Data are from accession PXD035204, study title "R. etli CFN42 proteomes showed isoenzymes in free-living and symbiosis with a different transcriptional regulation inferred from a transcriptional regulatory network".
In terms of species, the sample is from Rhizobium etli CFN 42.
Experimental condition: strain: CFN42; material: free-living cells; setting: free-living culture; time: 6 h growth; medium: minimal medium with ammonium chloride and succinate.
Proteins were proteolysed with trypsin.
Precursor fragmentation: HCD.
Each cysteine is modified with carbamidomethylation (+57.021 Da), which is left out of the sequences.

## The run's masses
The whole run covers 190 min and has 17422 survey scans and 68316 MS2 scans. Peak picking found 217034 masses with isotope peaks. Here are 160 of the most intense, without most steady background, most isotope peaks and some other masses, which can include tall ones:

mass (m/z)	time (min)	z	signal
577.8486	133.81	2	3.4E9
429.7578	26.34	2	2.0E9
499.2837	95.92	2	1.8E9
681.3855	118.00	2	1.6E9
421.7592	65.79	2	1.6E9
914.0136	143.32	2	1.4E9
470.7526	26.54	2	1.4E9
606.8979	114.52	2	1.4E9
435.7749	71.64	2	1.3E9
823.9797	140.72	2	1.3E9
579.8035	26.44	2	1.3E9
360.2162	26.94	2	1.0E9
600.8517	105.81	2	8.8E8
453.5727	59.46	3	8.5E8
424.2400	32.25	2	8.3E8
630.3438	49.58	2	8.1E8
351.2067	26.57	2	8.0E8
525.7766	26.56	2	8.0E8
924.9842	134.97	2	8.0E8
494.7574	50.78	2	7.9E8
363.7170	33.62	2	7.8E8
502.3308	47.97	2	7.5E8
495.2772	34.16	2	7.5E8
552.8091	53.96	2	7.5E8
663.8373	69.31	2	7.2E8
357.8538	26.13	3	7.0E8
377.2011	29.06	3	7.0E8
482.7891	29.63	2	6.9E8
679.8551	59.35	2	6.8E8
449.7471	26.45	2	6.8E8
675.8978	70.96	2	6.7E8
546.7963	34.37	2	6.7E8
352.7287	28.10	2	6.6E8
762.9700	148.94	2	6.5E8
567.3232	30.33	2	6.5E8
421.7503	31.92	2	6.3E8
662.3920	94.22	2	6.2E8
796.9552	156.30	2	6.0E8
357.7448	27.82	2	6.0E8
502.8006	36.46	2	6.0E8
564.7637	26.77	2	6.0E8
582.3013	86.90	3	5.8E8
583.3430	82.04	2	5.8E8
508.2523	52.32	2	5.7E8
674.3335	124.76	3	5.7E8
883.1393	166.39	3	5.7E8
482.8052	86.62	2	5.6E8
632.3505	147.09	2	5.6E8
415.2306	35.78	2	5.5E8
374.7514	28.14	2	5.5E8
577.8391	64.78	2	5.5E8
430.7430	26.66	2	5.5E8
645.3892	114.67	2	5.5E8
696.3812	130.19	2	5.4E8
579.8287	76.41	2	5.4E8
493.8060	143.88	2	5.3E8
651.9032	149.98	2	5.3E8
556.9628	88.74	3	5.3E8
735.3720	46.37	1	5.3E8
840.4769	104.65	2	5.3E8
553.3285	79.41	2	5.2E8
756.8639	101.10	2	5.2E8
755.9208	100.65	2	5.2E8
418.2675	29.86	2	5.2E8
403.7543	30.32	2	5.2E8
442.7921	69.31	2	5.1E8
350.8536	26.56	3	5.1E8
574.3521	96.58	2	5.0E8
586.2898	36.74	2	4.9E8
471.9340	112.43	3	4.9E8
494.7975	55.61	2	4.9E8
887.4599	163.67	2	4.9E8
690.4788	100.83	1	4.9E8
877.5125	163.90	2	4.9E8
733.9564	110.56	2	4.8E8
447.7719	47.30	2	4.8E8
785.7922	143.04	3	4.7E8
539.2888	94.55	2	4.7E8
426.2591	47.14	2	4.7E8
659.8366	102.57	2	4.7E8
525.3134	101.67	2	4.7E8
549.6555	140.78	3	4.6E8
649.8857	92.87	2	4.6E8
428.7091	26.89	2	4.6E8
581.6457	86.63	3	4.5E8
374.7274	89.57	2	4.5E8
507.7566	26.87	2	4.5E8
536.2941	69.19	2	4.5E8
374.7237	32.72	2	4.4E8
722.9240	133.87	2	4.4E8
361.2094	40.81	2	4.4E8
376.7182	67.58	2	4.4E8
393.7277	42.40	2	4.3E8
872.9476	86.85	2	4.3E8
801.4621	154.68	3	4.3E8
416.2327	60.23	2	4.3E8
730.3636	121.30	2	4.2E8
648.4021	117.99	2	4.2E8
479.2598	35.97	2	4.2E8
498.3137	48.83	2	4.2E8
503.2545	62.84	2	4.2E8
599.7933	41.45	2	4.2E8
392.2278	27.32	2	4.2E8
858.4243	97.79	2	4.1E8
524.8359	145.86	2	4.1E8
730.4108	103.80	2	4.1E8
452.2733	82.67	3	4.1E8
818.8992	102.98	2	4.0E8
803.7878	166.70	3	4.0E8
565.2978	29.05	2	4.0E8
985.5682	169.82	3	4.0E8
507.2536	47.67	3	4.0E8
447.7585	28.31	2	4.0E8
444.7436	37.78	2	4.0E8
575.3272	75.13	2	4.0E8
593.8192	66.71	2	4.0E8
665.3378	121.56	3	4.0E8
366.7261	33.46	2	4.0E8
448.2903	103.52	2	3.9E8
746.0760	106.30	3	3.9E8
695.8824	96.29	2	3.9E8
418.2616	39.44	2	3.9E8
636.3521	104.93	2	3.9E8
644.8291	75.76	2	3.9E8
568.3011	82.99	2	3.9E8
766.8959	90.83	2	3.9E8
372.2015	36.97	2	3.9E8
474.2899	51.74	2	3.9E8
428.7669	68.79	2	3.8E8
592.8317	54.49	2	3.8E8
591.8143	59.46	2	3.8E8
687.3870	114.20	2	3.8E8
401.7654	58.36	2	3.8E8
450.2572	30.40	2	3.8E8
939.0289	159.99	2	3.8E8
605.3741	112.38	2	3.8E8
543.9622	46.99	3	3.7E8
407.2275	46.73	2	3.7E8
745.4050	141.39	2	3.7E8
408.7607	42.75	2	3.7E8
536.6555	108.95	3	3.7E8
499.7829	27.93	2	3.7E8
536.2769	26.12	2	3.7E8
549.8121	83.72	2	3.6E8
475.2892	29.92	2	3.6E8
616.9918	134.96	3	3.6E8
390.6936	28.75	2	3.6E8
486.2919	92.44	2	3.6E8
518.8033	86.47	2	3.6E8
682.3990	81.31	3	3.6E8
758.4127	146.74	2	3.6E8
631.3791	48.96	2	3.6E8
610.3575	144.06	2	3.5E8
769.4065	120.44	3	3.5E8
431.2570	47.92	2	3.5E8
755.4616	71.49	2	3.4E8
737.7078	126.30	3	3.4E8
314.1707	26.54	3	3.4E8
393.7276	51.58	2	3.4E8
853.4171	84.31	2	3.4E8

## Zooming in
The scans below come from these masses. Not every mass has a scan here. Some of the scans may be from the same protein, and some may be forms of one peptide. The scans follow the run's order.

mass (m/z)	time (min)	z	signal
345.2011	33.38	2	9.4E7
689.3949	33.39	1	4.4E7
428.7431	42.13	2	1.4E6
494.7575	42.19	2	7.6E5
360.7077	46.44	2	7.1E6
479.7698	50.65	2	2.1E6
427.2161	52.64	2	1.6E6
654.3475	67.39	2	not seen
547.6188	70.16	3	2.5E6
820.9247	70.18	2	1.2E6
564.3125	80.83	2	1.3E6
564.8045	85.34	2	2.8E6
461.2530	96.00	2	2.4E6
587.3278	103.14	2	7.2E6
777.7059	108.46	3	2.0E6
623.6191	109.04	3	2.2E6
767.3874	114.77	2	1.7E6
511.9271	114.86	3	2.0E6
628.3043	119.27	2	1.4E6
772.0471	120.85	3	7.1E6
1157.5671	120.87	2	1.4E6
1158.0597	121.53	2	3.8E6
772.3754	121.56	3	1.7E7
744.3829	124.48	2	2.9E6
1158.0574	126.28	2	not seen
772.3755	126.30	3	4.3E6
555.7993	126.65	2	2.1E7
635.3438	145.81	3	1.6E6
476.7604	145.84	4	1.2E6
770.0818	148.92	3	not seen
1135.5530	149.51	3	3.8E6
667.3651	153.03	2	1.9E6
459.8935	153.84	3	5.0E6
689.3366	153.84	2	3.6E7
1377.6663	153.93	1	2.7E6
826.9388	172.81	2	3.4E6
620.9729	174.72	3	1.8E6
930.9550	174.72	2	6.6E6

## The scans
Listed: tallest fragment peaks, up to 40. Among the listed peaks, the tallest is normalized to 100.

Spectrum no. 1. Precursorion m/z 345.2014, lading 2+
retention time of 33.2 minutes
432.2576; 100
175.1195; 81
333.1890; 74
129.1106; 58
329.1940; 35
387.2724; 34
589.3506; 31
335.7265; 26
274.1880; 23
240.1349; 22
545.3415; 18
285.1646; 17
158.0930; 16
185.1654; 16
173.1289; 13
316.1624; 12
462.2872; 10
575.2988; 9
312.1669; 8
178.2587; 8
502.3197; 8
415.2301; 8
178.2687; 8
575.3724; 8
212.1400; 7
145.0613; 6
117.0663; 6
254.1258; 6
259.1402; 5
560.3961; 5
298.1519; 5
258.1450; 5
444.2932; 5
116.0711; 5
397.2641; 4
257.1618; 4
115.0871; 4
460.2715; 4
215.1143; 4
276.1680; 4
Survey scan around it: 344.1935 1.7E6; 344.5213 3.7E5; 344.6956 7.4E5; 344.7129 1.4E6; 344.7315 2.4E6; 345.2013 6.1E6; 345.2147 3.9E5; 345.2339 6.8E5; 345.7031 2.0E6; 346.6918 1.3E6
What each peak is: a2 117.0663; b2 145.0613; y1-NH3 158.0930; y1 175.1195; b3-H2O 240.1349; b3 258.1450; y2-NH3 259.1402; y2 276.1680; y3-NH3 316.1624; y3 333.1890; y4-NH3 415.2301; y4 432.2576; y5 545.3415
Top hit: GSIVGTR - fairly confident

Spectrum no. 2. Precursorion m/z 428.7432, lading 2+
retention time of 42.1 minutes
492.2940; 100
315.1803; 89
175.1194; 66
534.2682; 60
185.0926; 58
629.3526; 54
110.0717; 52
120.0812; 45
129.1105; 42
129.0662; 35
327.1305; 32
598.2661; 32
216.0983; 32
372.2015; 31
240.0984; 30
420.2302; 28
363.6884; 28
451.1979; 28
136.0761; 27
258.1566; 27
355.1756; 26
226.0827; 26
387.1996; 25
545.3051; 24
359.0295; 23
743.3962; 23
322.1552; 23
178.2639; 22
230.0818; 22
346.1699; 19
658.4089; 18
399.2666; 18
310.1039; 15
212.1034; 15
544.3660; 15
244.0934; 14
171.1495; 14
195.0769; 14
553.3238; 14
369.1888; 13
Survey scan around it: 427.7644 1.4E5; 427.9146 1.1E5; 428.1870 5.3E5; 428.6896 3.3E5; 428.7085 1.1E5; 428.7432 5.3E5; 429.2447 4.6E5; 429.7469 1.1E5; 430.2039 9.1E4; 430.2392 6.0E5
What each peak is: H immonium 110.0717; F immonium 120.0812; y1 175.1194; y5++ 315.1803; y6-NH3++ 363.6884; y6++ 372.2015; prec-NH3++ 420.2302; y4 492.2940; y5 629.3526; y6 743.3962
Top hit: INHGIFR - fairly confident

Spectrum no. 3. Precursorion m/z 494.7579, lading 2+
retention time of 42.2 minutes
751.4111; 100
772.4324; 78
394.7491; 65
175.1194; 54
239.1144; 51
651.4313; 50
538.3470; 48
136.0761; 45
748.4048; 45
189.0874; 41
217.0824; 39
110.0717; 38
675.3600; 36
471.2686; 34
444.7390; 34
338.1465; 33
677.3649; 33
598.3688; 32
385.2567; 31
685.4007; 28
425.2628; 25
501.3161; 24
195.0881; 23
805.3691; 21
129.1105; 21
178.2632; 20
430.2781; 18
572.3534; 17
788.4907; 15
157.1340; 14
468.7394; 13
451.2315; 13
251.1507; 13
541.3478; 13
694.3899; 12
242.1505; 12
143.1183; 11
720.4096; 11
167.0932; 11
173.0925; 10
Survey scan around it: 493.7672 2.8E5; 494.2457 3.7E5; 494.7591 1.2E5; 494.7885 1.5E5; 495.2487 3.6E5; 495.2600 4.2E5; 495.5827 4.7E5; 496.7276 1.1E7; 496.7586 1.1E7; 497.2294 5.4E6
What each peak is: y1 175.1194; a2 189.0874; b2 217.0824; y3 385.2567; y5 541.3478; y6 598.3688; y7 685.4007; y8 772.4324
Top hit: SQ(deam)SSGGVPLR - confident

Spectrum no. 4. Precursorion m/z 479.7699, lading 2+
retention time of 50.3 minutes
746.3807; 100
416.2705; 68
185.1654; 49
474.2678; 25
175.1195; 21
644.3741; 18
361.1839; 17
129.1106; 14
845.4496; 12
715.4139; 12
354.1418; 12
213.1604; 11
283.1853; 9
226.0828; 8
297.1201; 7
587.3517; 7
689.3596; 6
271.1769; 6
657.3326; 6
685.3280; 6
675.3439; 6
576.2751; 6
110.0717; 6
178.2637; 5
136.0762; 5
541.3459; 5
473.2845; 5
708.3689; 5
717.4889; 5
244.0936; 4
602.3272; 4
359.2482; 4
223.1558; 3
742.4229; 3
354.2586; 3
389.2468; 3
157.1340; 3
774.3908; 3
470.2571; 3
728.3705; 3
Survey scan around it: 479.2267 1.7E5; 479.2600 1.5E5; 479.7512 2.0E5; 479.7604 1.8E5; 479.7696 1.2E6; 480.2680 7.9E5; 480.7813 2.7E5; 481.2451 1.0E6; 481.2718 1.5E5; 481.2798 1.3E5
What each peak is: y1 175.1195; a2 185.1654; b2 213.1604; internal-EN-H2O 226.0828; internal-EN 244.0936; y4 473.2845; y5 602.3272; y6 689.3596; y7-H2O 728.3705; y7 746.3807; y8 845.4496
Top hit: LVGSENLAR - confident

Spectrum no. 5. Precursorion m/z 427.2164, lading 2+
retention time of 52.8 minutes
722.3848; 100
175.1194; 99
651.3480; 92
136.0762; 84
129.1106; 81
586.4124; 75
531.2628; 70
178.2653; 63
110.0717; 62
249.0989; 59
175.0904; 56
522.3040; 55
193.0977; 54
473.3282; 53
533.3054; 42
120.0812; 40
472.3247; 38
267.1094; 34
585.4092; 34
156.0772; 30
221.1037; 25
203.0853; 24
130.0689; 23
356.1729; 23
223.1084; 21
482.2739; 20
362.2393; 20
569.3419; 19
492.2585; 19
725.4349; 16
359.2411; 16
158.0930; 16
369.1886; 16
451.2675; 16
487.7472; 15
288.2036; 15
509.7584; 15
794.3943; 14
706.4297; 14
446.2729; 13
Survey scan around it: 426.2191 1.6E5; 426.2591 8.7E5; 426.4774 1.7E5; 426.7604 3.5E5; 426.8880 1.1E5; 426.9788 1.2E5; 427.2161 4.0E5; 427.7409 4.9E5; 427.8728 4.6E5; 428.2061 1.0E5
What each peak is: Y immonium 136.0762; y1-NH3 158.0930; a2 175.0904; y1 175.1194; b2 203.0853; y2 288.2036; y3 451.2675; y4 522.3040; y5 651.3480; y6 722.3848
Top hit: MAEAYIR - confident

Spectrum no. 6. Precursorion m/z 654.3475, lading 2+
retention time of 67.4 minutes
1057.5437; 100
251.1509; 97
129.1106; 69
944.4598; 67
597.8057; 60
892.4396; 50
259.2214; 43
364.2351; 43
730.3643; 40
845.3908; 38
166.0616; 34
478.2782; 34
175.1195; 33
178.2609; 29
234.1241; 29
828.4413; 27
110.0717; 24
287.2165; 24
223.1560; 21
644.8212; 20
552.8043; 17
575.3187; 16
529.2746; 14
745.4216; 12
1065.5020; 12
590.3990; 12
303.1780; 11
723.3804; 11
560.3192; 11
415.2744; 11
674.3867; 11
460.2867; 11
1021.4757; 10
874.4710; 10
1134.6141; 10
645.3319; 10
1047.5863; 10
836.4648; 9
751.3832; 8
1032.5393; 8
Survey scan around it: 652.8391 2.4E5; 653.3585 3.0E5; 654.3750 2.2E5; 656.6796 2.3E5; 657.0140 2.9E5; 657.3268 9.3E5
What each peak is: H immonium 110.0717; y1 175.1195; a2 223.1560; b2 251.1509; b3 364.2351; y4 478.2782; y9++ 529.2746; b5-H2O 560.3192; y10++ 597.8057; y6 730.3643; y7 845.3908; y8 944.4598; y9 1057.5437
Top hit: IHLVDHDGFVR - confident

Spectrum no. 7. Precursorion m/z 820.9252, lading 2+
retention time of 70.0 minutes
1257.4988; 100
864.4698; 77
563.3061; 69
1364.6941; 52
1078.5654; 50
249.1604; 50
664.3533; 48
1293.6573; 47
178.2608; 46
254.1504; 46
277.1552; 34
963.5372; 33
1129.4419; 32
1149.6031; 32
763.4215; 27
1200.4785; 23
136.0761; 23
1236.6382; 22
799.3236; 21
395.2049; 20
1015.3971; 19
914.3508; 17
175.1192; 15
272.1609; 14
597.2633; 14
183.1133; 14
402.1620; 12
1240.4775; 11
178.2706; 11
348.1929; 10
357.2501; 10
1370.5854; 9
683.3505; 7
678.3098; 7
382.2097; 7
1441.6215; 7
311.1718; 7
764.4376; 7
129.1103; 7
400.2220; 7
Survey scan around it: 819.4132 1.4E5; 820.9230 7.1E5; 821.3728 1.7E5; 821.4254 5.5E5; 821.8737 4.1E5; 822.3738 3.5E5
What each peak is: Y immonium 136.0761; y1 175.1192; a2 249.1604; b2 277.1552; b3 348.1929; y5 563.3061; y6 664.3533; b7 678.3098; y7 763.4215; y8 864.4698; y9 963.5372; y10 1078.5654; y11 1149.6031; y12 1236.6382; y13 1293.6573; y14 1364.6941
Top hit: IYAGSADVTVTPGPHR - confident

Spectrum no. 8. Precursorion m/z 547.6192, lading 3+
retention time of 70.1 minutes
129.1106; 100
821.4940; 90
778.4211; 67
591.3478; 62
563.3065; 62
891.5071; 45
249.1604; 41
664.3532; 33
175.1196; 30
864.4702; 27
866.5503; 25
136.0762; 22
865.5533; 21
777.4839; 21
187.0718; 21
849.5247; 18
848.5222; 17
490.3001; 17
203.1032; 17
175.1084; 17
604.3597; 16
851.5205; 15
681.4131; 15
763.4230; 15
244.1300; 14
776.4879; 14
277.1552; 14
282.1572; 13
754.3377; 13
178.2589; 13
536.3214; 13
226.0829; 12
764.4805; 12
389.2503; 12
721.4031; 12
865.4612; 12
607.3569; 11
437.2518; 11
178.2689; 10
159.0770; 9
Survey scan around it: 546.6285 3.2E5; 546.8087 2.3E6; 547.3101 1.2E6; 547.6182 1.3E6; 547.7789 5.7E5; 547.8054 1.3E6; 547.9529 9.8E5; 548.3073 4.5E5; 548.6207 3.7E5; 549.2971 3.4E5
The same neutral mass as scan 7, at another charge and at about the same time. The peaks in common include that scan's b2, y1, y5, y6, y7 and y8.
What each peak is: Y immonium 136.0762; y1 175.1196; a2 249.1604; b2 277.1552; y5++ 282.1572; y5 563.3065; y6 664.3532; y7 763.4230; y8 864.4702
Top hit: IYAGSADVTVTPGPHR - fairly confident

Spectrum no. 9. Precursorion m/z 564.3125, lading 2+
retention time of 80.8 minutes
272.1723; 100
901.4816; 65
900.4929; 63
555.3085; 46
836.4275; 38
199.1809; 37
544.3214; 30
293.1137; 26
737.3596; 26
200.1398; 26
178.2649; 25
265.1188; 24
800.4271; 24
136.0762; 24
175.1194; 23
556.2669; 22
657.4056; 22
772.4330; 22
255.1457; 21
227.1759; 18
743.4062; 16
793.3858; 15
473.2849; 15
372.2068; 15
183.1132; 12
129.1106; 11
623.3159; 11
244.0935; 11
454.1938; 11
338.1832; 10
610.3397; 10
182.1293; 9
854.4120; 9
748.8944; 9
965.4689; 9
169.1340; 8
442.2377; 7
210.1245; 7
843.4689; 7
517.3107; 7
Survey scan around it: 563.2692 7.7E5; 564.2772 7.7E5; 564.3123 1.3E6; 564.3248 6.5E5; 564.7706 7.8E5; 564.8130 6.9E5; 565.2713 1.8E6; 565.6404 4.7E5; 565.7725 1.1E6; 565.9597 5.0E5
What each peak is: y1 175.1194; a2 200.1398; b2-H2O 210.1245; internal-GAD 244.0935; b4-H2O 338.1832; y9-NH3++ 442.2377; b5-NH3 454.1938; y4 473.2849; y5 544.3214; prec-H2O++ 555.3085; y6 657.4056; y7 772.4330; y8 843.4689; y9 900.4929
Top hit: QVGADLALNAR - confident
Looks chimeric with: LLTGPEAGITR, charge 2, m/z 564.33; its peaks: b2 227.1759; y5 517.3107; y7 743.4062; y8 800.4271; y9 901.4816

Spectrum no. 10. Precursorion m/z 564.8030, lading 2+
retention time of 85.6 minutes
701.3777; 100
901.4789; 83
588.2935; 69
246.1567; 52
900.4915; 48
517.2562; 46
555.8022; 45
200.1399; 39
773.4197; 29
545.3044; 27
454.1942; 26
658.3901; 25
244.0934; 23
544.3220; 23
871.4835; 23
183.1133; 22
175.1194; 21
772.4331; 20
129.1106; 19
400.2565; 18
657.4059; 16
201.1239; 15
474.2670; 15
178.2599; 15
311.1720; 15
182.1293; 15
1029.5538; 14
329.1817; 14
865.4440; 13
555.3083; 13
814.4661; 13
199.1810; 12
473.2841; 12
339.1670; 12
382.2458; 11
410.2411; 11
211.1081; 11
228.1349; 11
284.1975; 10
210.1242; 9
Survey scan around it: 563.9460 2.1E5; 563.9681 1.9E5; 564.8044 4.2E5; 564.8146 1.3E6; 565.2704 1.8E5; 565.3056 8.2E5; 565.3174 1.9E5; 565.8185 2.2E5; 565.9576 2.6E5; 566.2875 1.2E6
Compared with scan 9, this peptide measures about 0.98 Da heavier. The peaks in common include scan 9's y1. Shifted by that mass: scan 9's y4 to 474.2670, y5 to 545.3044, y6 to 658.3901, y7 to 773.4197, y9 to 901.4789.
What each peak is: y1 175.1194; a2 200.1399; b2-H2O 210.1242; b2-NH3 211.1081; b2 228.1349; internal-GAD 244.0934; y2 246.1567; b4-NH3 339.1670; b5-NH3 454.1942; y4 474.2670; y5 545.3044; prec-H2O++ 555.8022; y6 658.3901; y7 773.4197; b9-H2O 865.4440; y9 901.4789
Top hit: QVGADLALN(deam)AR - confident

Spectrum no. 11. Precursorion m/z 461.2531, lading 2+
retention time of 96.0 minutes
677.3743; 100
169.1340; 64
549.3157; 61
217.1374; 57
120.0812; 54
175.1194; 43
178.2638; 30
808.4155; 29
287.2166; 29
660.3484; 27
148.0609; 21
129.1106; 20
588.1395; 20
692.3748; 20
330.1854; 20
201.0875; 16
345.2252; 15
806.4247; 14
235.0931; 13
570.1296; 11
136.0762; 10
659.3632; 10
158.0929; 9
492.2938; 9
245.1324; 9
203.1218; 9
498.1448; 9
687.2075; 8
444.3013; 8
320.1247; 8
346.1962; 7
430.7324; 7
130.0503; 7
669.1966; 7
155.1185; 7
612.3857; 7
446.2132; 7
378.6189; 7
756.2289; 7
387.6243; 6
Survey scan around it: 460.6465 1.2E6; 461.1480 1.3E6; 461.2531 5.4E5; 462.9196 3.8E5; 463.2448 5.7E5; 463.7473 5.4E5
What each peak is: F immonium 120.0812; y1-NH3 158.0929; y1 175.1194; a2 217.1374; b2 245.1324; y3 345.2252; y4 492.2938; y5 549.3157; y6-NH3 660.3484; y6 677.3743; y7 808.4155
Top hit: LMQGFGLR - confident

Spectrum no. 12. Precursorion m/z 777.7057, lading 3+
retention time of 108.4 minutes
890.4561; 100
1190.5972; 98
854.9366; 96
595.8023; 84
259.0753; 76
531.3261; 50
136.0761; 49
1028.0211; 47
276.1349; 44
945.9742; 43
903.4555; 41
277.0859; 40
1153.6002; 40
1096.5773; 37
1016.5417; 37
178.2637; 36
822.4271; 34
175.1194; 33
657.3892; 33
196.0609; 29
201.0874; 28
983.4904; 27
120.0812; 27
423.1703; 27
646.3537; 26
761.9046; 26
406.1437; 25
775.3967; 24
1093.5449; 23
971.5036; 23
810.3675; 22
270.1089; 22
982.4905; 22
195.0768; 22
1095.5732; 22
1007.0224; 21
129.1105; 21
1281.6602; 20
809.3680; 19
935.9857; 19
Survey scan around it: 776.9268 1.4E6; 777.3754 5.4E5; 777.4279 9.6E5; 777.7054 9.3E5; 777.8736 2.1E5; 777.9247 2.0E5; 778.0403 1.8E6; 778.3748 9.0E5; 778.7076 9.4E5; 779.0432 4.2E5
What each peak is: F immonium 120.0812; y1 175.1194; b2-H2O 259.0753; internal-FQ 276.1349; b2 277.0859; b3-H2O 406.1437; internal-M(ox)FQ 423.1703; y5 531.3261; y6 646.3537; y13++ 761.9046; y7 775.3967; y15++ 854.9366; y16++ 890.4561; y8 903.4555; y17-NH3++ 945.9742; y9 1016.5417; y18++ 1028.0211; y10 1153.6002; y11 1281.6602
Top hit: EM(ox)FQAGELQQHLQEN(deam)GVTVR - confident

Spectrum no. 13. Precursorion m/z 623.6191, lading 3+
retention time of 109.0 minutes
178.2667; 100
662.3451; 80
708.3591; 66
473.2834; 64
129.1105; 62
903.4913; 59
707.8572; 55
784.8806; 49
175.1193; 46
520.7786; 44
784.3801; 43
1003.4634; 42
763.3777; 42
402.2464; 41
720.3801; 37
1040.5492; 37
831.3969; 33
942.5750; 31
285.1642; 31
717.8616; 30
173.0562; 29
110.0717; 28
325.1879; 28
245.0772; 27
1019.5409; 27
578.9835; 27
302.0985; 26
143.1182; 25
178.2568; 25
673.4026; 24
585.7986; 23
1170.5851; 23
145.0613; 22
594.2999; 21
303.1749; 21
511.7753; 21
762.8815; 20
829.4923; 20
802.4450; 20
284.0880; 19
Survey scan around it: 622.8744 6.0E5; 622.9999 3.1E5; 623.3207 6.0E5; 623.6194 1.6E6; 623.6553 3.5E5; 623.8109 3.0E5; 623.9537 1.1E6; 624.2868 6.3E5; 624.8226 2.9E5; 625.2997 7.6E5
What each peak is: H immonium 110.0717; a2 145.0613; b2 173.0562; y1 175.1193; internal-ED 245.0772; b3-H2O 284.0880; b3 302.0985; y4 402.2464; y5 473.2834; y10-H2O++ 511.7753; y10++ 520.7786; y12++ 662.3451; y7 673.4026; y13-H2O++ 717.8616; y14++ 784.3801; y14++ isotope 784.8806; y8 802.4450; y9 903.4913; y10 1040.5492
Top hit: DGEDEPWHTESIAGGIR - confident

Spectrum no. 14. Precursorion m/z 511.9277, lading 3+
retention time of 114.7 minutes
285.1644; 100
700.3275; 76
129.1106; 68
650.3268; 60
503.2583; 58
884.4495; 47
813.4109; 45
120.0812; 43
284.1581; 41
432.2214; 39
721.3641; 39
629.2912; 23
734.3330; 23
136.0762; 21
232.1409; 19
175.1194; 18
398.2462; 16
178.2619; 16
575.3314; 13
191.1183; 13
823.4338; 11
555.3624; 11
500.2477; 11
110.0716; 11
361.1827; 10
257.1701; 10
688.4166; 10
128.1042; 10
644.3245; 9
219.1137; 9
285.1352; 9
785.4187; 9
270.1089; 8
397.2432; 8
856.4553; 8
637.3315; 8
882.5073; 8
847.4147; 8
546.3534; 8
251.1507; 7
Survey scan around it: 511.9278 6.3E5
What each peak is: F immonium 120.0812; y1 175.1194; internal-AF-CO 191.1183; internal-AF 219.1137; y2 232.1409; y3 361.1827; y4 432.2214; b4 500.2477; y5 503.2583; b5 629.2912; y6 650.3268; b6 700.3275; y7 721.3641; a7 785.4187; b7 813.4109; a8 856.4553; b8 884.4495
Top hit: RDLDEALAFAAEGR - confident

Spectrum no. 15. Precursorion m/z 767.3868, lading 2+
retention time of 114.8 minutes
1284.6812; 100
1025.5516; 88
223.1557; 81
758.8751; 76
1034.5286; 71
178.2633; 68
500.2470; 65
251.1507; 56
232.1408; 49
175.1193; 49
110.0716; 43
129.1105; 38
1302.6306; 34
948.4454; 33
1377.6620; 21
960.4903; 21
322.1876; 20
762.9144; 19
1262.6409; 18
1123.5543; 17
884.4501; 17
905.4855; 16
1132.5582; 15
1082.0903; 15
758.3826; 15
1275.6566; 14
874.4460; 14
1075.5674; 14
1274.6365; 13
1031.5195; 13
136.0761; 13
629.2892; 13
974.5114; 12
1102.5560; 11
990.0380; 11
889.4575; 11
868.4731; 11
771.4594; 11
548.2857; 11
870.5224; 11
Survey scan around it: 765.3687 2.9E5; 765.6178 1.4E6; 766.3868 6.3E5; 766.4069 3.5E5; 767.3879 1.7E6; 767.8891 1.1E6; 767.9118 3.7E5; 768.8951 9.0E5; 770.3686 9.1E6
Same neutral mass as scan 14, in a different charge state and at about the same time. The peaks in common include scan 14's b4, b5, b8, y1 and y2.
What each peak is: y1 175.1193; y2 232.1408; b4 500.2470; b5 629.2892; prec-H2O++ 758.3826; prec-NH3++ 758.8751; b8 884.4501; y9 905.4855; b9 1031.5195; y10 1034.5286; b10 1102.5560; y12 1262.6409; a12 1274.6365; b12 1302.6306; y13 1377.6620
Top hit: RDLDEALAFAAEGR - confident

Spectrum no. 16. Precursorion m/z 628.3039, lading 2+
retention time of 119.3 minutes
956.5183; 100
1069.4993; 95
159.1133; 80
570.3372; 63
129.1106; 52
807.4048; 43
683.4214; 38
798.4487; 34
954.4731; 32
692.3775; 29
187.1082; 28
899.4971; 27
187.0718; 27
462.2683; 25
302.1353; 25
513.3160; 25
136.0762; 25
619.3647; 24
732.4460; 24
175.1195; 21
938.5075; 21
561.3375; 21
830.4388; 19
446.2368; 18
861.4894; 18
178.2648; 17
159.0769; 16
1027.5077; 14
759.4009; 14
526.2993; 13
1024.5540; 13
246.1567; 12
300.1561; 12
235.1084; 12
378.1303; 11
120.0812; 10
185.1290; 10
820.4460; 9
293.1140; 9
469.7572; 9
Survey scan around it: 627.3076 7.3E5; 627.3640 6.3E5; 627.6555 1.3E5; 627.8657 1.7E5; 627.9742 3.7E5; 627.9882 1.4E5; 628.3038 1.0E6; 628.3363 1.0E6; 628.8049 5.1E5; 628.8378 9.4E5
What each peak is: F immonium 120.0812; a2 159.1133; y1 175.1195; b2 187.1082; b3 302.1353; internal-DFD 378.1303; y4 462.2683; y5 561.3375; y6 692.3775; y7 807.4048; y8 954.4731; y9 1069.4993
Top hit: SVDFDMVSVTR - confident
Looks chimeric with: DALGTDLGPAGLR, charge 2, m/z 628.34; its peaks: b2 187.0718; b3 300.1561; y5 513.3160; y6 570.3372; y7 683.4214; y8 798.4487; y9 899.4971; y10 956.5183

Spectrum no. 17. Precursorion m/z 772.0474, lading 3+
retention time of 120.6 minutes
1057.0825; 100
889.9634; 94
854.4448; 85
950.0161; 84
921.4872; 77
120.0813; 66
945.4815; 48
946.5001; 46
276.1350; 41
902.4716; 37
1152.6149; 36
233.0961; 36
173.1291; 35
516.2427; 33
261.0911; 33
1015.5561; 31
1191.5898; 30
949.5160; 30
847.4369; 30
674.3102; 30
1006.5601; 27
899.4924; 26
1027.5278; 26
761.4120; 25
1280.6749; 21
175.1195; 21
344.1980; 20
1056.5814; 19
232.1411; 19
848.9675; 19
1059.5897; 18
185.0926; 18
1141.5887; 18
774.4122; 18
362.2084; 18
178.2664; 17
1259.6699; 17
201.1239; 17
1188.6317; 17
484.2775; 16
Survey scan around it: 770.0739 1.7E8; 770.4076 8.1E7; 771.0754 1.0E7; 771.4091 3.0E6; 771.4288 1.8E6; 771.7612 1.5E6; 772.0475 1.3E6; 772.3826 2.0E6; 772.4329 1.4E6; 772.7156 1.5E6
What each peak is: F immonium 120.0813; internal-VT-CO 173.1291; y1 175.1195; internal-VT 201.1239; a2 233.0961; b2 261.0911; internal-FQ 276.1350; y13++ 761.4120; y7 774.4122; y15++ 854.4448; y16++ 889.9634; y8 902.4716; y17-NH3++ 945.4815; y9 1015.5561; y18++ 1027.5278; y10 1152.6149; y11 1280.6749
Top hit: EMFQAGELQQHLQENGVTVR - confident

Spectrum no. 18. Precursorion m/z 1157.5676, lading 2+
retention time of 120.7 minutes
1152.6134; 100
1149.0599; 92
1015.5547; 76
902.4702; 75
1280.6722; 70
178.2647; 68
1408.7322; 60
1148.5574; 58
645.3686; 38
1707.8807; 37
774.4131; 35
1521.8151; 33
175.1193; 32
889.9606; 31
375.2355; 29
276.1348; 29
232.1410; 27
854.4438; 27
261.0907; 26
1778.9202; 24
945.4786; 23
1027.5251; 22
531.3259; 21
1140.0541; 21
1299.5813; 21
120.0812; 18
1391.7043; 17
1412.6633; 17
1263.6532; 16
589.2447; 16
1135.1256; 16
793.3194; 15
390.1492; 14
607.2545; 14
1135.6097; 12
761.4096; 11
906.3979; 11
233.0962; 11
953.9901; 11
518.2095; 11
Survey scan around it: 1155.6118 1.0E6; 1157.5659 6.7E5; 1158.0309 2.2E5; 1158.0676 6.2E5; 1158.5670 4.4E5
The same neutral mass as scan 17, in a different charge state and at about the same time. Shared peaks include that scan's y8, y9, y10, y11, y13++, y15++, y16++ and y18++.
What each peak is: F immonium 120.0812; y1 175.1193; a2 233.0962; b2 261.0907; internal-FQ 276.1348; y3 375.2355; b3-H2O 390.1492; b4-H2O 518.2095; y5 531.3259; b5-H2O 589.2447; b5 607.2545; y6 645.3686; y13++ 761.4096; y7 774.4131; b7 793.3194; y15++ 854.4438; y16++ 889.9606; y8 902.4702; b8 906.3979; y17-NH3++ 945.4786; y17++ 953.9901; y9 1015.5547; y18++ 1027.5251; prec-H2O++ 1148.5574; prec-NH3++ 1149.0599; y10 1152.6134; y11-NH3 1263.6532; y11 1280.6722; b11 1299.5813; y12-NH3 1391.7043; y12 1408.7322; b12 1412.6633; y13 1521.8151; y15 1707.8807; y16 1778.9202
Top hit: EMFQAGELQQHLQENGVTVR - confident

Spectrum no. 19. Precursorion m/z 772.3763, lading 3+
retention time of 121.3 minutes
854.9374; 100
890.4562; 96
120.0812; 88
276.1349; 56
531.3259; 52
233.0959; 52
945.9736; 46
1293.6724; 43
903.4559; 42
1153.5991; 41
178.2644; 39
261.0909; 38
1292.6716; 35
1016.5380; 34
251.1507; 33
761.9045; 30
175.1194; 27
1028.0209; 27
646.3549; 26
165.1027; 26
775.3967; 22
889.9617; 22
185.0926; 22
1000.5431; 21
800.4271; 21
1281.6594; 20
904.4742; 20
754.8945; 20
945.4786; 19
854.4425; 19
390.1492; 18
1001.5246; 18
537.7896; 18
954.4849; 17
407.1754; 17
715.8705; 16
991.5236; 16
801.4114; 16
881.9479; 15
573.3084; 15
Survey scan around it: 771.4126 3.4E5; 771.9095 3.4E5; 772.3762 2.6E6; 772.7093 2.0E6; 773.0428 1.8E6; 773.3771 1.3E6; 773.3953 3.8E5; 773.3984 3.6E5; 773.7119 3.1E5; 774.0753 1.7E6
Compared with scan 18, the neutral mass is about 0.99 Da heavier. Recurring here: that scan's b2, y1 and y5. Shifted by that mass: that scan's y6 to 646.3549, y7 to 775.3967, y8 to 903.4559, y9 to 1016.5380, y10 to 1153.5991.
What each peak is: F immonium 120.0812; y1 175.1194; a2 233.0959; internal-HL 251.1507; b2 261.0909; internal-FQ 276.1349; b3-H2O 390.1492; internal-MFQ 407.1754; y5 531.3259; y6 646.3549; y13++ 761.9045; y7 775.3967; y15++ 854.9374; y16-NH3++ 881.9479; y16++ 890.4562; y8 903.4559; y17-H2O++ 945.4786; y17-NH3++ 945.9736; y17++ 954.4849; y9 1016.5380; y18++ 1028.0209; y10 1153.5991; y11 1281.6594
Top hit: EMFQAGELQQHLQEN(deam)GVTVR - confident

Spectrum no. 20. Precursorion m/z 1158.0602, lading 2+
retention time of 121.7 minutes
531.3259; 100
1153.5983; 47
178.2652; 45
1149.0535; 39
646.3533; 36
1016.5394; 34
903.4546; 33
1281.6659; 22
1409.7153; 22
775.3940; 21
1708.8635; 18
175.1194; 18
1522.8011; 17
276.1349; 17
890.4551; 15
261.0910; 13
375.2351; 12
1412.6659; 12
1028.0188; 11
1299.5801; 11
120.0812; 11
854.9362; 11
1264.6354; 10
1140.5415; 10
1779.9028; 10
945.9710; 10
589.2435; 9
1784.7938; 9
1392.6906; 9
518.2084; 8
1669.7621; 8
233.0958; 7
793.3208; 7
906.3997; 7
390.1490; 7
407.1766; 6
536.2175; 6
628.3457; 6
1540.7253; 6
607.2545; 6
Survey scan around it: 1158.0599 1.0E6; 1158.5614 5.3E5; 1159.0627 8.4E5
Same neutral mass as scan 19, in a different charge state and at about the same time. The peaks in common include scan 19's y7, y8, y9, y10, y11, y15++, y16++ and y18++.
What each peak is: F immonium 120.0812; y1 175.1194; a2 233.0958; b2 261.0910; internal-FQ 276.1349; y3 375.2351; b3-H2O 390.1490; internal-MFQ 407.1766; b4-H2O 518.2084; y5 531.3259; b4 536.2175; b5-H2O 589.2435; b5 607.2545; y6-H2O 628.3457; y6 646.3533; y7 775.3940; b7 793.3208; y15++ 854.9362; y16++ 890.4551; y8 903.4546; b8 906.3997; y17-NH3++ 945.9710; y9 1016.5394; y18++ 1028.0188; prec-H2O++ 1149.0535; y10 1153.5983; y11-NH3 1264.6354; y11 1281.6659; b11 1299.5801; y12-NH3 1392.6906; y12 1409.7153; b12 1412.6659; y13 1522.8011; b13 1540.7253; b14 1669.7621; y15 1708.8635; y16 1779.9028; b15 1784.7938
Top hit: EMFQAGELQQHLQEN(deam)GVTVR - confident

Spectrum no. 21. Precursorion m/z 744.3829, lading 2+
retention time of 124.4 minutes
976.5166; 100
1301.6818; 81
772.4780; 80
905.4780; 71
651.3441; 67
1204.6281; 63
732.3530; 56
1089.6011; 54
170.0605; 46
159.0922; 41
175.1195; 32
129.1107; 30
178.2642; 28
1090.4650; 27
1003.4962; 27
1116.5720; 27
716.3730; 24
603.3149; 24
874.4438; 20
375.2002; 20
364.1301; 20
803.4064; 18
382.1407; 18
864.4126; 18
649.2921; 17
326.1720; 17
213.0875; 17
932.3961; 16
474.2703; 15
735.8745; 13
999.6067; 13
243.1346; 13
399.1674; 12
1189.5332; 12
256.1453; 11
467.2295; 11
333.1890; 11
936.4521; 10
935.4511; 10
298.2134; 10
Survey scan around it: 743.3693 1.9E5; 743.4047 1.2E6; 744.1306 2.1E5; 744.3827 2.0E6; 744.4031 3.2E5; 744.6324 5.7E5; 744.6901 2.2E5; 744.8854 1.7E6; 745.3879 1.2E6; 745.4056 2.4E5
What each peak is: y1 175.1195; b3 298.2134; y8 932.3961; y10 1090.4650; y11 1189.5332
Top hit: LAIVSAGYADGYMR isolated at M+1 - tentative

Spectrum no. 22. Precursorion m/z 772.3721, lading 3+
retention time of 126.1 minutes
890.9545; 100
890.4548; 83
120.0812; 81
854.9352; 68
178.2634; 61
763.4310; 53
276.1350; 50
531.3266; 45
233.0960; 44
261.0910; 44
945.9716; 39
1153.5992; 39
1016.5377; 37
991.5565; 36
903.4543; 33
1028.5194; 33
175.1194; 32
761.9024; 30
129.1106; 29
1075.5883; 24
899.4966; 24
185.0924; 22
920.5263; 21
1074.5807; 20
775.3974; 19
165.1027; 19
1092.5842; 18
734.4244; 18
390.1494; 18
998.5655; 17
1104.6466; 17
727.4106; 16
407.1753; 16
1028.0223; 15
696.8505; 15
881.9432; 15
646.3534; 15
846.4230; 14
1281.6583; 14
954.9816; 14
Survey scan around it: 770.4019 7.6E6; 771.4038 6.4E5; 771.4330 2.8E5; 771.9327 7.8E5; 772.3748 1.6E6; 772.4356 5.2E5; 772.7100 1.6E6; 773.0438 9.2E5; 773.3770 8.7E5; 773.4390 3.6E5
The same neutral mass as scan 20, in a different charge state, but 4 min later. The peaks in common include that scan's y7, y8, y9, y10, y11, y15++, y16++ and y18++.
What each peak is: F immonium 120.0812; y1 175.1194; a2 233.0960; b2 261.0910; internal-FQ 276.1350; b3-H2O 390.1494; internal-MFQ 407.1753; y5 531.3266; y6 646.3534; y12-NH3++ 696.8505; y13++ 761.9024; y7 775.3974; y15-NH3++ 846.4230; y15++ 854.9352; y16-NH3++ 881.9432; y16++ 890.4548; y16++ isotope 890.9545; y8 903.4543; y17-NH3++ 945.9716; y9 1016.5377; y18++ 1028.0223; y18++ isotope 1028.5194; y10 1153.5992; y11 1281.6583
Top hit: EMFQAGELQQHLQEN(deam)GVTVR - confident

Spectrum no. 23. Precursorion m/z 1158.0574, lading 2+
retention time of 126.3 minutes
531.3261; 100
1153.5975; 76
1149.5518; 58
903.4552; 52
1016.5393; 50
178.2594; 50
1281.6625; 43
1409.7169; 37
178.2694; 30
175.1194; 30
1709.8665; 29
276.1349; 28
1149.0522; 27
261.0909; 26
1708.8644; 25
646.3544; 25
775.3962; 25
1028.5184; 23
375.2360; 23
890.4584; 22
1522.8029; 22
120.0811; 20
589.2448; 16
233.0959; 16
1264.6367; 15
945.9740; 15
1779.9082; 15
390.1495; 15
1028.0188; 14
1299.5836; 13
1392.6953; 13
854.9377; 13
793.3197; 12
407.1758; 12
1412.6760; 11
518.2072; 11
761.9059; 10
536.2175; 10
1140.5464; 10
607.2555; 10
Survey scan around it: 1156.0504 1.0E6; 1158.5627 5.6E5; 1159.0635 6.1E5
The same precursor as scan 20, but 5 min later. Shared peaks include that scan's y11, y12, y13, y15, y15++, y16, y16++ and y18++.
What each peak is: F immonium 120.0811; y1 175.1194; a2 233.0959; b2 261.0909; internal-FQ 276.1349; y3 375.2360; b3-H2O 390.1495; internal-MFQ 407.1758; b4-H2O 518.2072; y5 531.3261; b4 536.2175; b5-H2O 589.2448; b5 607.2555; y6 646.3544; y13++ 761.9059; y7 775.3962; b7 793.3197; y15++ 854.9377; y16++ 890.4584; y8 903.4552; y17-NH3++ 945.9740; y9 1016.5393; y18++ 1028.0188; y18++ isotope 1028.5184; prec-H2O++ 1149.0522; prec-NH3++ 1149.5518; y10 1153.5975; y11-NH3 1264.6367; y11 1281.6625; b11 1299.5836; y12-NH3 1392.6953; y12 1409.7169; b12 1412.6760; y13 1522.8029; y15 1708.8644; y15 isotope 1709.8665; y16 1779.9082
Top hit: EMFQAGELQQHLQEN(deam)GVTVR - confident

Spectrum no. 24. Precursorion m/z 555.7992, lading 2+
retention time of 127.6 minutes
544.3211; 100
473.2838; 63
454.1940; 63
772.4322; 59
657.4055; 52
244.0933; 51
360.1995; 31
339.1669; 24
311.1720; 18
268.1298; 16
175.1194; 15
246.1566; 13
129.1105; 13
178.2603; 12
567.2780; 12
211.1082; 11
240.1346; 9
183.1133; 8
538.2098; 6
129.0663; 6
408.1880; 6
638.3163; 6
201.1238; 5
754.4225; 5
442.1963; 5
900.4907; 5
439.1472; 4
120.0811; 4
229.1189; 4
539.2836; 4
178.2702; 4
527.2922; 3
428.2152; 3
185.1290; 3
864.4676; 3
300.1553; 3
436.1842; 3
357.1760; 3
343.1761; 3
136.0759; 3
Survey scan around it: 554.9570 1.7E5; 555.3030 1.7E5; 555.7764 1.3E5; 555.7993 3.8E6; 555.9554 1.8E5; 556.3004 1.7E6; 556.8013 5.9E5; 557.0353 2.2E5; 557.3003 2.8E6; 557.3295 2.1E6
Compared with scan 9, this peptide measures about 17.03 Da lighter. The peaks in common include scan 9's y1, y4, y5, y6, y7 and y9.
What each peak is: internal-GA 129.0663; y1 175.1194; a2 183.1133; internal-LA 185.1290; internal-DL-CO 201.1238; b2 211.1082; internal-DL 229.1189; a3 240.1346; internal-GAD 244.0933; y2 246.1566; b3 268.1298; internal-ADL 300.1553; a4 311.1720; b4 339.1669; y3-NH3 343.1761; internal-GADL 357.1760; y3 360.1995; b5-H2O 436.1842; b5 454.1940; y4 473.2838; y5-NH3 527.2922; a6 539.2836; y5 544.3211; b6 567.2780; b7 638.3163; y6 657.4055; y7-H2O 754.4225; y7 772.4322; y9 900.4907
Top hit: (pyro)-QVGADLALNAR - confident

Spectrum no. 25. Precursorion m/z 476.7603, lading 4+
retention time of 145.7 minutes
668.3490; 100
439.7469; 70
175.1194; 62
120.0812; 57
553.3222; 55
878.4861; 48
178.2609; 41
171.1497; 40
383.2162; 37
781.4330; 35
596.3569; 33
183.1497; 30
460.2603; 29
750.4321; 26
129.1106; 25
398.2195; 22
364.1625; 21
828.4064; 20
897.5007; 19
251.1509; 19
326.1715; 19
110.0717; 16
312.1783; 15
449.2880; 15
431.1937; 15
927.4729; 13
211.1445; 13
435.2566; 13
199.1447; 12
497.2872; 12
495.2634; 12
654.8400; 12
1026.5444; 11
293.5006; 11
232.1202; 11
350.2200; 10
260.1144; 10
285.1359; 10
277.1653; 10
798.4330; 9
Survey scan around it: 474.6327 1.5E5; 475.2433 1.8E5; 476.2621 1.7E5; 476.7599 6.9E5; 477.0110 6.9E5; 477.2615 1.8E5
What each peak is: H immonium 110.0717; F immonium 120.0812; a2 171.1497; y1 175.1194; internal-PL-CO 183.1497; b2 199.1447; internal-PL 211.1445; internal-LH 251.1509; y5++ 277.1653; internal-HF 285.1359; y8+++ 293.5006; y2 312.1783; internal-PLD 326.1715; internal-VLH 350.2200; y3 383.2162; internal-LHF 398.2195; internal-PGFE 431.1937; y8++ 439.7469; b4 449.2880; y9-H2O++ 495.2634; internal-VLHF 497.2872; y5 553.3222; b5 596.3569; y12++ 654.8400; y6 668.3490; b7 750.4321; y7 781.4330; y8 878.4861; b8 897.5007; b9 1026.5444
Top hit: VVLHFPGFEPLDGLAHR - confident

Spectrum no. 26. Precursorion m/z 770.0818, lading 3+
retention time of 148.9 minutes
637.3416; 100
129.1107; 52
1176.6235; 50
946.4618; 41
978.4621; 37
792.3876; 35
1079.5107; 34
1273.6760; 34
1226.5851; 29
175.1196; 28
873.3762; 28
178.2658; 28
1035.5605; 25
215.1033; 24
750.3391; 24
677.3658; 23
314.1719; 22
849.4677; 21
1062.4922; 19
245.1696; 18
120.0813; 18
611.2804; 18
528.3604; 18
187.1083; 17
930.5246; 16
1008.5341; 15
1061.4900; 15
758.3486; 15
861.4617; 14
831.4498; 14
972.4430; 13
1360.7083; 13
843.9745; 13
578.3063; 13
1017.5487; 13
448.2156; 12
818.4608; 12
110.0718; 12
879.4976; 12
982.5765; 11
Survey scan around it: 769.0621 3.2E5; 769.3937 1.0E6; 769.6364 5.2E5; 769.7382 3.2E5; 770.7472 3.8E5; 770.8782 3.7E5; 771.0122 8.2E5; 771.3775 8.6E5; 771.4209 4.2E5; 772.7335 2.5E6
What each peak is: H immonium 110.0718; F immonium 120.0813; y1 175.1196; internal-VS 187.1083; b7 578.3063; y12++ 637.3416; b10-H2O 831.4498; b10 849.4677; y8 861.4617; b11-H2O 930.5246; y9 1008.5341; b12-H2O 1017.5487; b12 1035.5605; y11 1176.6235; y12 1273.6760; y13 1360.7083
Top hit: GGAHGVVVTAVSPPAFSQALGMVR - fairly confident

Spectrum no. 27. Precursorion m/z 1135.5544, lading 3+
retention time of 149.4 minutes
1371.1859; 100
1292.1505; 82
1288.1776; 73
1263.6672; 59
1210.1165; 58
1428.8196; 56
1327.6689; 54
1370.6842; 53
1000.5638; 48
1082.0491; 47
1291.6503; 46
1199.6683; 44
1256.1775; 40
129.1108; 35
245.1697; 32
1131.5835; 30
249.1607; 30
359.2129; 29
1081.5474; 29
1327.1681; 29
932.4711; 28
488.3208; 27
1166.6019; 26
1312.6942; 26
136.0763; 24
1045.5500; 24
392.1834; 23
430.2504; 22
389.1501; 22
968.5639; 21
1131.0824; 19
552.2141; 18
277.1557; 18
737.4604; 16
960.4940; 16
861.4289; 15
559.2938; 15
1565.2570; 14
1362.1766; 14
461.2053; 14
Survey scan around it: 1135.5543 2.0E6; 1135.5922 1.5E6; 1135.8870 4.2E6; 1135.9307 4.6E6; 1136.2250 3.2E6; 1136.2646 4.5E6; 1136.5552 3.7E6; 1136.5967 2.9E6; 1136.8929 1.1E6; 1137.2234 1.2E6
What each peak is: none
Top hit: unidentified

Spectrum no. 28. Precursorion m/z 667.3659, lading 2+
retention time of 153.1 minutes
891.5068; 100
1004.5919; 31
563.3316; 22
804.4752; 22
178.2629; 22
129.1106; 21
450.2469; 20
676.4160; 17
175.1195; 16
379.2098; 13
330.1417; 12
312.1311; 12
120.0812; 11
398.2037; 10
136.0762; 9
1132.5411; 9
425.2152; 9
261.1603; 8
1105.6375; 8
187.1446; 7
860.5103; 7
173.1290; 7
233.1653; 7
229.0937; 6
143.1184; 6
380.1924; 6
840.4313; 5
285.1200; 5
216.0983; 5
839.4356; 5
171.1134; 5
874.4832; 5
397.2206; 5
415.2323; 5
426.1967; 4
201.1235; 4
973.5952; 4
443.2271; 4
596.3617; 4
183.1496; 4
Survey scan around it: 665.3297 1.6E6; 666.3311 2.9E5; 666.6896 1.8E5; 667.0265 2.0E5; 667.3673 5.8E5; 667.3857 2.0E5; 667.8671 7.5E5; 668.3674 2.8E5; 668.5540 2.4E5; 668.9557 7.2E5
What each peak is: F immonium 120.0812; internal-LS-CO 173.1290; y1 175.1195; internal-LS 201.1235; internal-NT 216.0983; b3 229.0937; b4-H2O 312.1311; b4 330.1417; y3 379.2098; a5 415.2323; b5-H2O 425.2152; b5-NH3 426.1967; b5 443.2271; y4 450.2469; y5 563.3316; y6 676.4160; y7 804.4752; y8-NH3 874.4832; y8 891.5068; y9 1004.5919; y10 1105.6375
Top hit: GGNTLSQIIAGFR - confident

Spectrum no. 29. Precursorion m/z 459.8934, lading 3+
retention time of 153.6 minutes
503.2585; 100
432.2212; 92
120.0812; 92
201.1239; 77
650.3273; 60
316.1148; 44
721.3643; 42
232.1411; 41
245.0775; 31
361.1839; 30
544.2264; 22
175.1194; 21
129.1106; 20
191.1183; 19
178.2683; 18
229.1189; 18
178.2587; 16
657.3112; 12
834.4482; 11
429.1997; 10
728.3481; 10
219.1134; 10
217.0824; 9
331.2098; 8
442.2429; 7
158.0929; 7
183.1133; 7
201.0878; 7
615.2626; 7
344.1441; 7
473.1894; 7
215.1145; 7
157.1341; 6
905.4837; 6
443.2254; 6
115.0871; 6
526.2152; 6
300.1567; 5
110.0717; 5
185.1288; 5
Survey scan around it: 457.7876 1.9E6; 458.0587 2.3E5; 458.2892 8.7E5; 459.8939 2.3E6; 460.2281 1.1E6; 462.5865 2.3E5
Relative to scan 15, this peptide measures about 156.10 Da lighter. The peaks in common include that scan's y1, y2 and y9. Shifted by that mass: scan 15's b4 to 344.1441 (b3 here), b5 to 473.1894 (b4 here), b8 to 728.3481 (b7 here).
What each peak is: F immonium 120.0812; internal-AL-CO 157.1341; y1-NH3 158.0929; y1 175.1194; internal-AL 185.1288; internal-AF-CO 191.1183; internal-EA 201.0878; a2 201.1239; y2-NH3 215.1145; internal-DE-CO 217.0824; internal-AF 219.1134; b2 229.1189; y2 232.1411; internal-DE 245.0775; internal-DEA 316.1148; b3 344.1441; y3 361.1839; internal-LDEA 429.1997; y4 432.2212; b4 473.1894; y5 503.2585; b5-H2O 526.2152; b5 544.2264; y6 650.3273; b6 657.3112; y7 721.3643; b7 728.3481; y8 834.4482; y9 905.4837
Top hit: DLDEALAFAAEGR - confident

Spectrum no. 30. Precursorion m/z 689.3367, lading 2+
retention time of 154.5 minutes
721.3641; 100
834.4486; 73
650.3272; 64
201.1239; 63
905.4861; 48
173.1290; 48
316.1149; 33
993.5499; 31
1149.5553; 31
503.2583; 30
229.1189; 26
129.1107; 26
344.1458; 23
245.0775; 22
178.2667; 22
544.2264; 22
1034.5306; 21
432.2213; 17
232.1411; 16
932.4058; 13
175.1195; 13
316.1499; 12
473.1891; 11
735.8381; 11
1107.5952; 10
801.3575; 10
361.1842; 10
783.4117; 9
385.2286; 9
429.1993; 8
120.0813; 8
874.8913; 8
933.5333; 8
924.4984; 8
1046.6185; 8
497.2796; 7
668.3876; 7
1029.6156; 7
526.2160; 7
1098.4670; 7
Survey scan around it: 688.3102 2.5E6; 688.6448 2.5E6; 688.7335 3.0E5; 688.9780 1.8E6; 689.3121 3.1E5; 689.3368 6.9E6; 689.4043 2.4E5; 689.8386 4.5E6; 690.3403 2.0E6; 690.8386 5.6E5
Same neutral mass as scan 29, in a different charge state. The peaks in common include scan 29's y2, y3, y4, y5, y6, y7, y8 and y9.
What each peak is: F immonium 120.0813; y1 175.1195; a2 201.1239; b2 229.1189; y2 232.1411; internal-DE 245.0775; internal-DEA 316.1149; a3 316.1499; b3 344.1458; y3 361.1842; internal-LDEA 429.1993; y4 432.2213; b4 473.1891; y5 503.2583; b5-H2O 526.2160; b5 544.2264; y6 650.3272; y7 721.3641; y8 834.4486; y9 905.4861; y10 1034.5306; y11 1149.5553
Top hit: DLDEALAFAAEGR - confident

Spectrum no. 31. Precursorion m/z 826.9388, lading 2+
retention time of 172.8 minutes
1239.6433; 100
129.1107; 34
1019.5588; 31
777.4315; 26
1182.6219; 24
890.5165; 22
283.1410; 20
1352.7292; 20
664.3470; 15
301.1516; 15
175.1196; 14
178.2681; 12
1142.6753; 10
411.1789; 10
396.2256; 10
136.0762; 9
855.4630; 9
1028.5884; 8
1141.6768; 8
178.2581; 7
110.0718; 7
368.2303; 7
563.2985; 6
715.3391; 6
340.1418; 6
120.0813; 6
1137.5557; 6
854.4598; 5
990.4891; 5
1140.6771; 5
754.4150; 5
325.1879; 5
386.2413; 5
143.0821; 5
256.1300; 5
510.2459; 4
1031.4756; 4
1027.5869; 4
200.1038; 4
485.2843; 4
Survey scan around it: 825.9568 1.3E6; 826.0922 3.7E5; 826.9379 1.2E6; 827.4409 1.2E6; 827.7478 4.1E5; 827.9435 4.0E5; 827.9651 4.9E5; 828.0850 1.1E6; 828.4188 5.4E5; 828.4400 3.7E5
What each peak is: Y immonium 136.0762; b2 143.0821; y1 175.1196; b3 200.1038; b4-H2O 283.1410; b4 301.1516; b5-H2O 396.2256; y5 563.2985; y6 664.3470; y7 777.4315; y8 890.5165; y9 1019.5588; y10 1182.6219; y11 1239.6433; y12 1352.7292
Top hit: AAGTIGYEILTSMGLR - confident

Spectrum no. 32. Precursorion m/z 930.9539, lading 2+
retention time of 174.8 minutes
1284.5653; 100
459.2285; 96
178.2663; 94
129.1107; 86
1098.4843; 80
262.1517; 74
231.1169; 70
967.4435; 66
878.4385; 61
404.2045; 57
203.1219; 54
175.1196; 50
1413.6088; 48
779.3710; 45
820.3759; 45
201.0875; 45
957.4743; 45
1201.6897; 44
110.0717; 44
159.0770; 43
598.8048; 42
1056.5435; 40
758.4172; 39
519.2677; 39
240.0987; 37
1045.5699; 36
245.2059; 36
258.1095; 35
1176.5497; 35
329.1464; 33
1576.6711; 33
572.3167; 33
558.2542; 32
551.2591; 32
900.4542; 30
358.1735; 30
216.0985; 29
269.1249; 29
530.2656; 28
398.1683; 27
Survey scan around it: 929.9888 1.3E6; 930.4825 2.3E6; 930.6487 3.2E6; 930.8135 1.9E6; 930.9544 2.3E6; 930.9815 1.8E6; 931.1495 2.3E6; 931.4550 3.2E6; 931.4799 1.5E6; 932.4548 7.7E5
What each peak is: a2 203.1219; b2 231.1169; internal-AGE-H2O 240.0987; internal-AGE 258.1095; internal-AEQ 329.1464; y4-H2O 358.1735; b4 459.2285; y6-H2O 558.2542; b5 572.3167; b9 900.4542; b10 957.4743; b11 1056.5435
Top hit: MVLDIAGEAGVSAAAEQSAA - fairly confident

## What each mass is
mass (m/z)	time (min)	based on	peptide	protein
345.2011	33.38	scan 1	GSIVGTR	adhA2
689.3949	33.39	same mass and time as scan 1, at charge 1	GSIVGTR	adhA2
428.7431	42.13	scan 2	INHGIFR	Hypothetical conserved protein (Q2KBU0)
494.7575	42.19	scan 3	SQ(deam)SSGGVPLR	alr
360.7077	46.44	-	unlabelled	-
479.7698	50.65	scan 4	LVGSENLAR	murI
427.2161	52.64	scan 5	MAEAYIR	murI
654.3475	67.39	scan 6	IHLVDHDGFVR	Hypothetical conserved protein (Q2K7V4)
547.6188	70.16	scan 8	IYAGSADVTVTPGPHR	Hypothetical conserved protein (Q2KBU0)
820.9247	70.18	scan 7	IYAGSADVTVTPGPHR	Hypothetical conserved protein (Q2KBU0)
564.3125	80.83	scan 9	QVGADLALNAR	adhA2
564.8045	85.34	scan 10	QVGADLALN(deam)AR	adhA2
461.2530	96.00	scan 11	LMQGFGLR	murI
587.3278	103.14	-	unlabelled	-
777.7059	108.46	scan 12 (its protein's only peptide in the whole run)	EM(ox)FQAGELQQHLQEN(deam)GVTVR	grlA (rests on one peptide)
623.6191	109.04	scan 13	DGEDEPWHTESIAGGIR	Hypothetical conserved protein (Q2KBU0)
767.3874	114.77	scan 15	RDLDEALAFAAEGR	adhA2
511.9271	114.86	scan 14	RDLDEALAFAAEGR	adhA2
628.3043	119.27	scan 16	SVDFDMVSVTR	Hypothetical conserved protein (Q2KBU0)
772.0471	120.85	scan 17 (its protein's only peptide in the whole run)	EMFQAGELQQHLQENGVTVR	grlA (rests on one peptide)
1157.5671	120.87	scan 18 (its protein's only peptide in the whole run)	EMFQAGELQQHLQENGVTVR	grlA (rests on one peptide)
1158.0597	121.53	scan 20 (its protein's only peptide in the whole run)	EMFQAGELQQHLQEN(deam)GVTVR	grlA (rests on one peptide)
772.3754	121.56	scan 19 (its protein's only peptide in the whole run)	EMFQAGELQQHLQEN(deam)GVTVR	grlA (rests on one peptide)
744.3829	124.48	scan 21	LAIVSAGYADGYMR isolated at M+1 (uncertain)	alr, if the peptide is right
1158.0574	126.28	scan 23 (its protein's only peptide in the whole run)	EMFQAGELQQHLQEN(deam)GVTVR	grlA (rests on one peptide)
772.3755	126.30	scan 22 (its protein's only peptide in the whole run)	EMFQAGELQQHLQEN(deam)GVTVR	grlA (rests on one peptide)
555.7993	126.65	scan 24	(pyro)-QVGADLALNAR	adhA2
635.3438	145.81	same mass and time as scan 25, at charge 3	VVLHFPGFEPLDGLAHR	Hypothetical conserved protein (Q2K7V4)
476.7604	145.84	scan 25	VVLHFPGFEPLDGLAHR	Hypothetical conserved protein (Q2K7V4)
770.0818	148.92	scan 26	GGAHGVVVTAVSPPAFSQALGMVR	adhA2
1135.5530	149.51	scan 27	unlabelled	-
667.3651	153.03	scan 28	GGNTLSQIIAGFR	Hypothetical conserved protein (Q2K7V4)
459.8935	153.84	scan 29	DLDEALAFAAEGR	adhA2
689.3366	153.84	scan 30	DLDEALAFAAEGR	adhA2
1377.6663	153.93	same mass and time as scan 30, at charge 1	DLDEALAFAAEGR	adhA2
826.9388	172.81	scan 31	AAGTIGYEILTSMGLR	alr
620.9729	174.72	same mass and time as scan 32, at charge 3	MVLDIAGEAGVSAAAEQSAA	adhA2
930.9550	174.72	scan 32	MVLDIAGEAGVSAAAEQSAA	adhA2

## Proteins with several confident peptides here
- Scans 1, 9, 10, 14, 15, 24, 26, 29, 30 and 32: 6 peptides of alcohol dehydrogenase (adhA2, Q2K1F3). These scans cover residues 206-216, 230-253, 284-304 and 333-352 of its 352 residues.
- Scans 2, 7, 8, 13 and 16: 4 peptides of Hypothetical conserved protein (RHE_CH00885, Q2KBU0). These scans cover residues 57-63 and 78-121 of its 643 residues.
- Scans 3 and 31: 2 peptides of Alanine racemase (alr, Q2KAA1). These scans cover residues 240-249 and 309-324 of its 333 residues. Scan 21 may belong here too.
- Scans 4, 5 and 11: 3 peptides of Glutamate racemase (murI, Q2K7U2). These scans cover residues 147-162 and 258-265 of its 266 residues.
- Scans 6, 25 and 28: 3 peptides of Hypothetical conserved protein (RHE_CH02302, Q2K7V4). These scans cover residues 8-24, 85-95 and 99-111 of its 396 residues.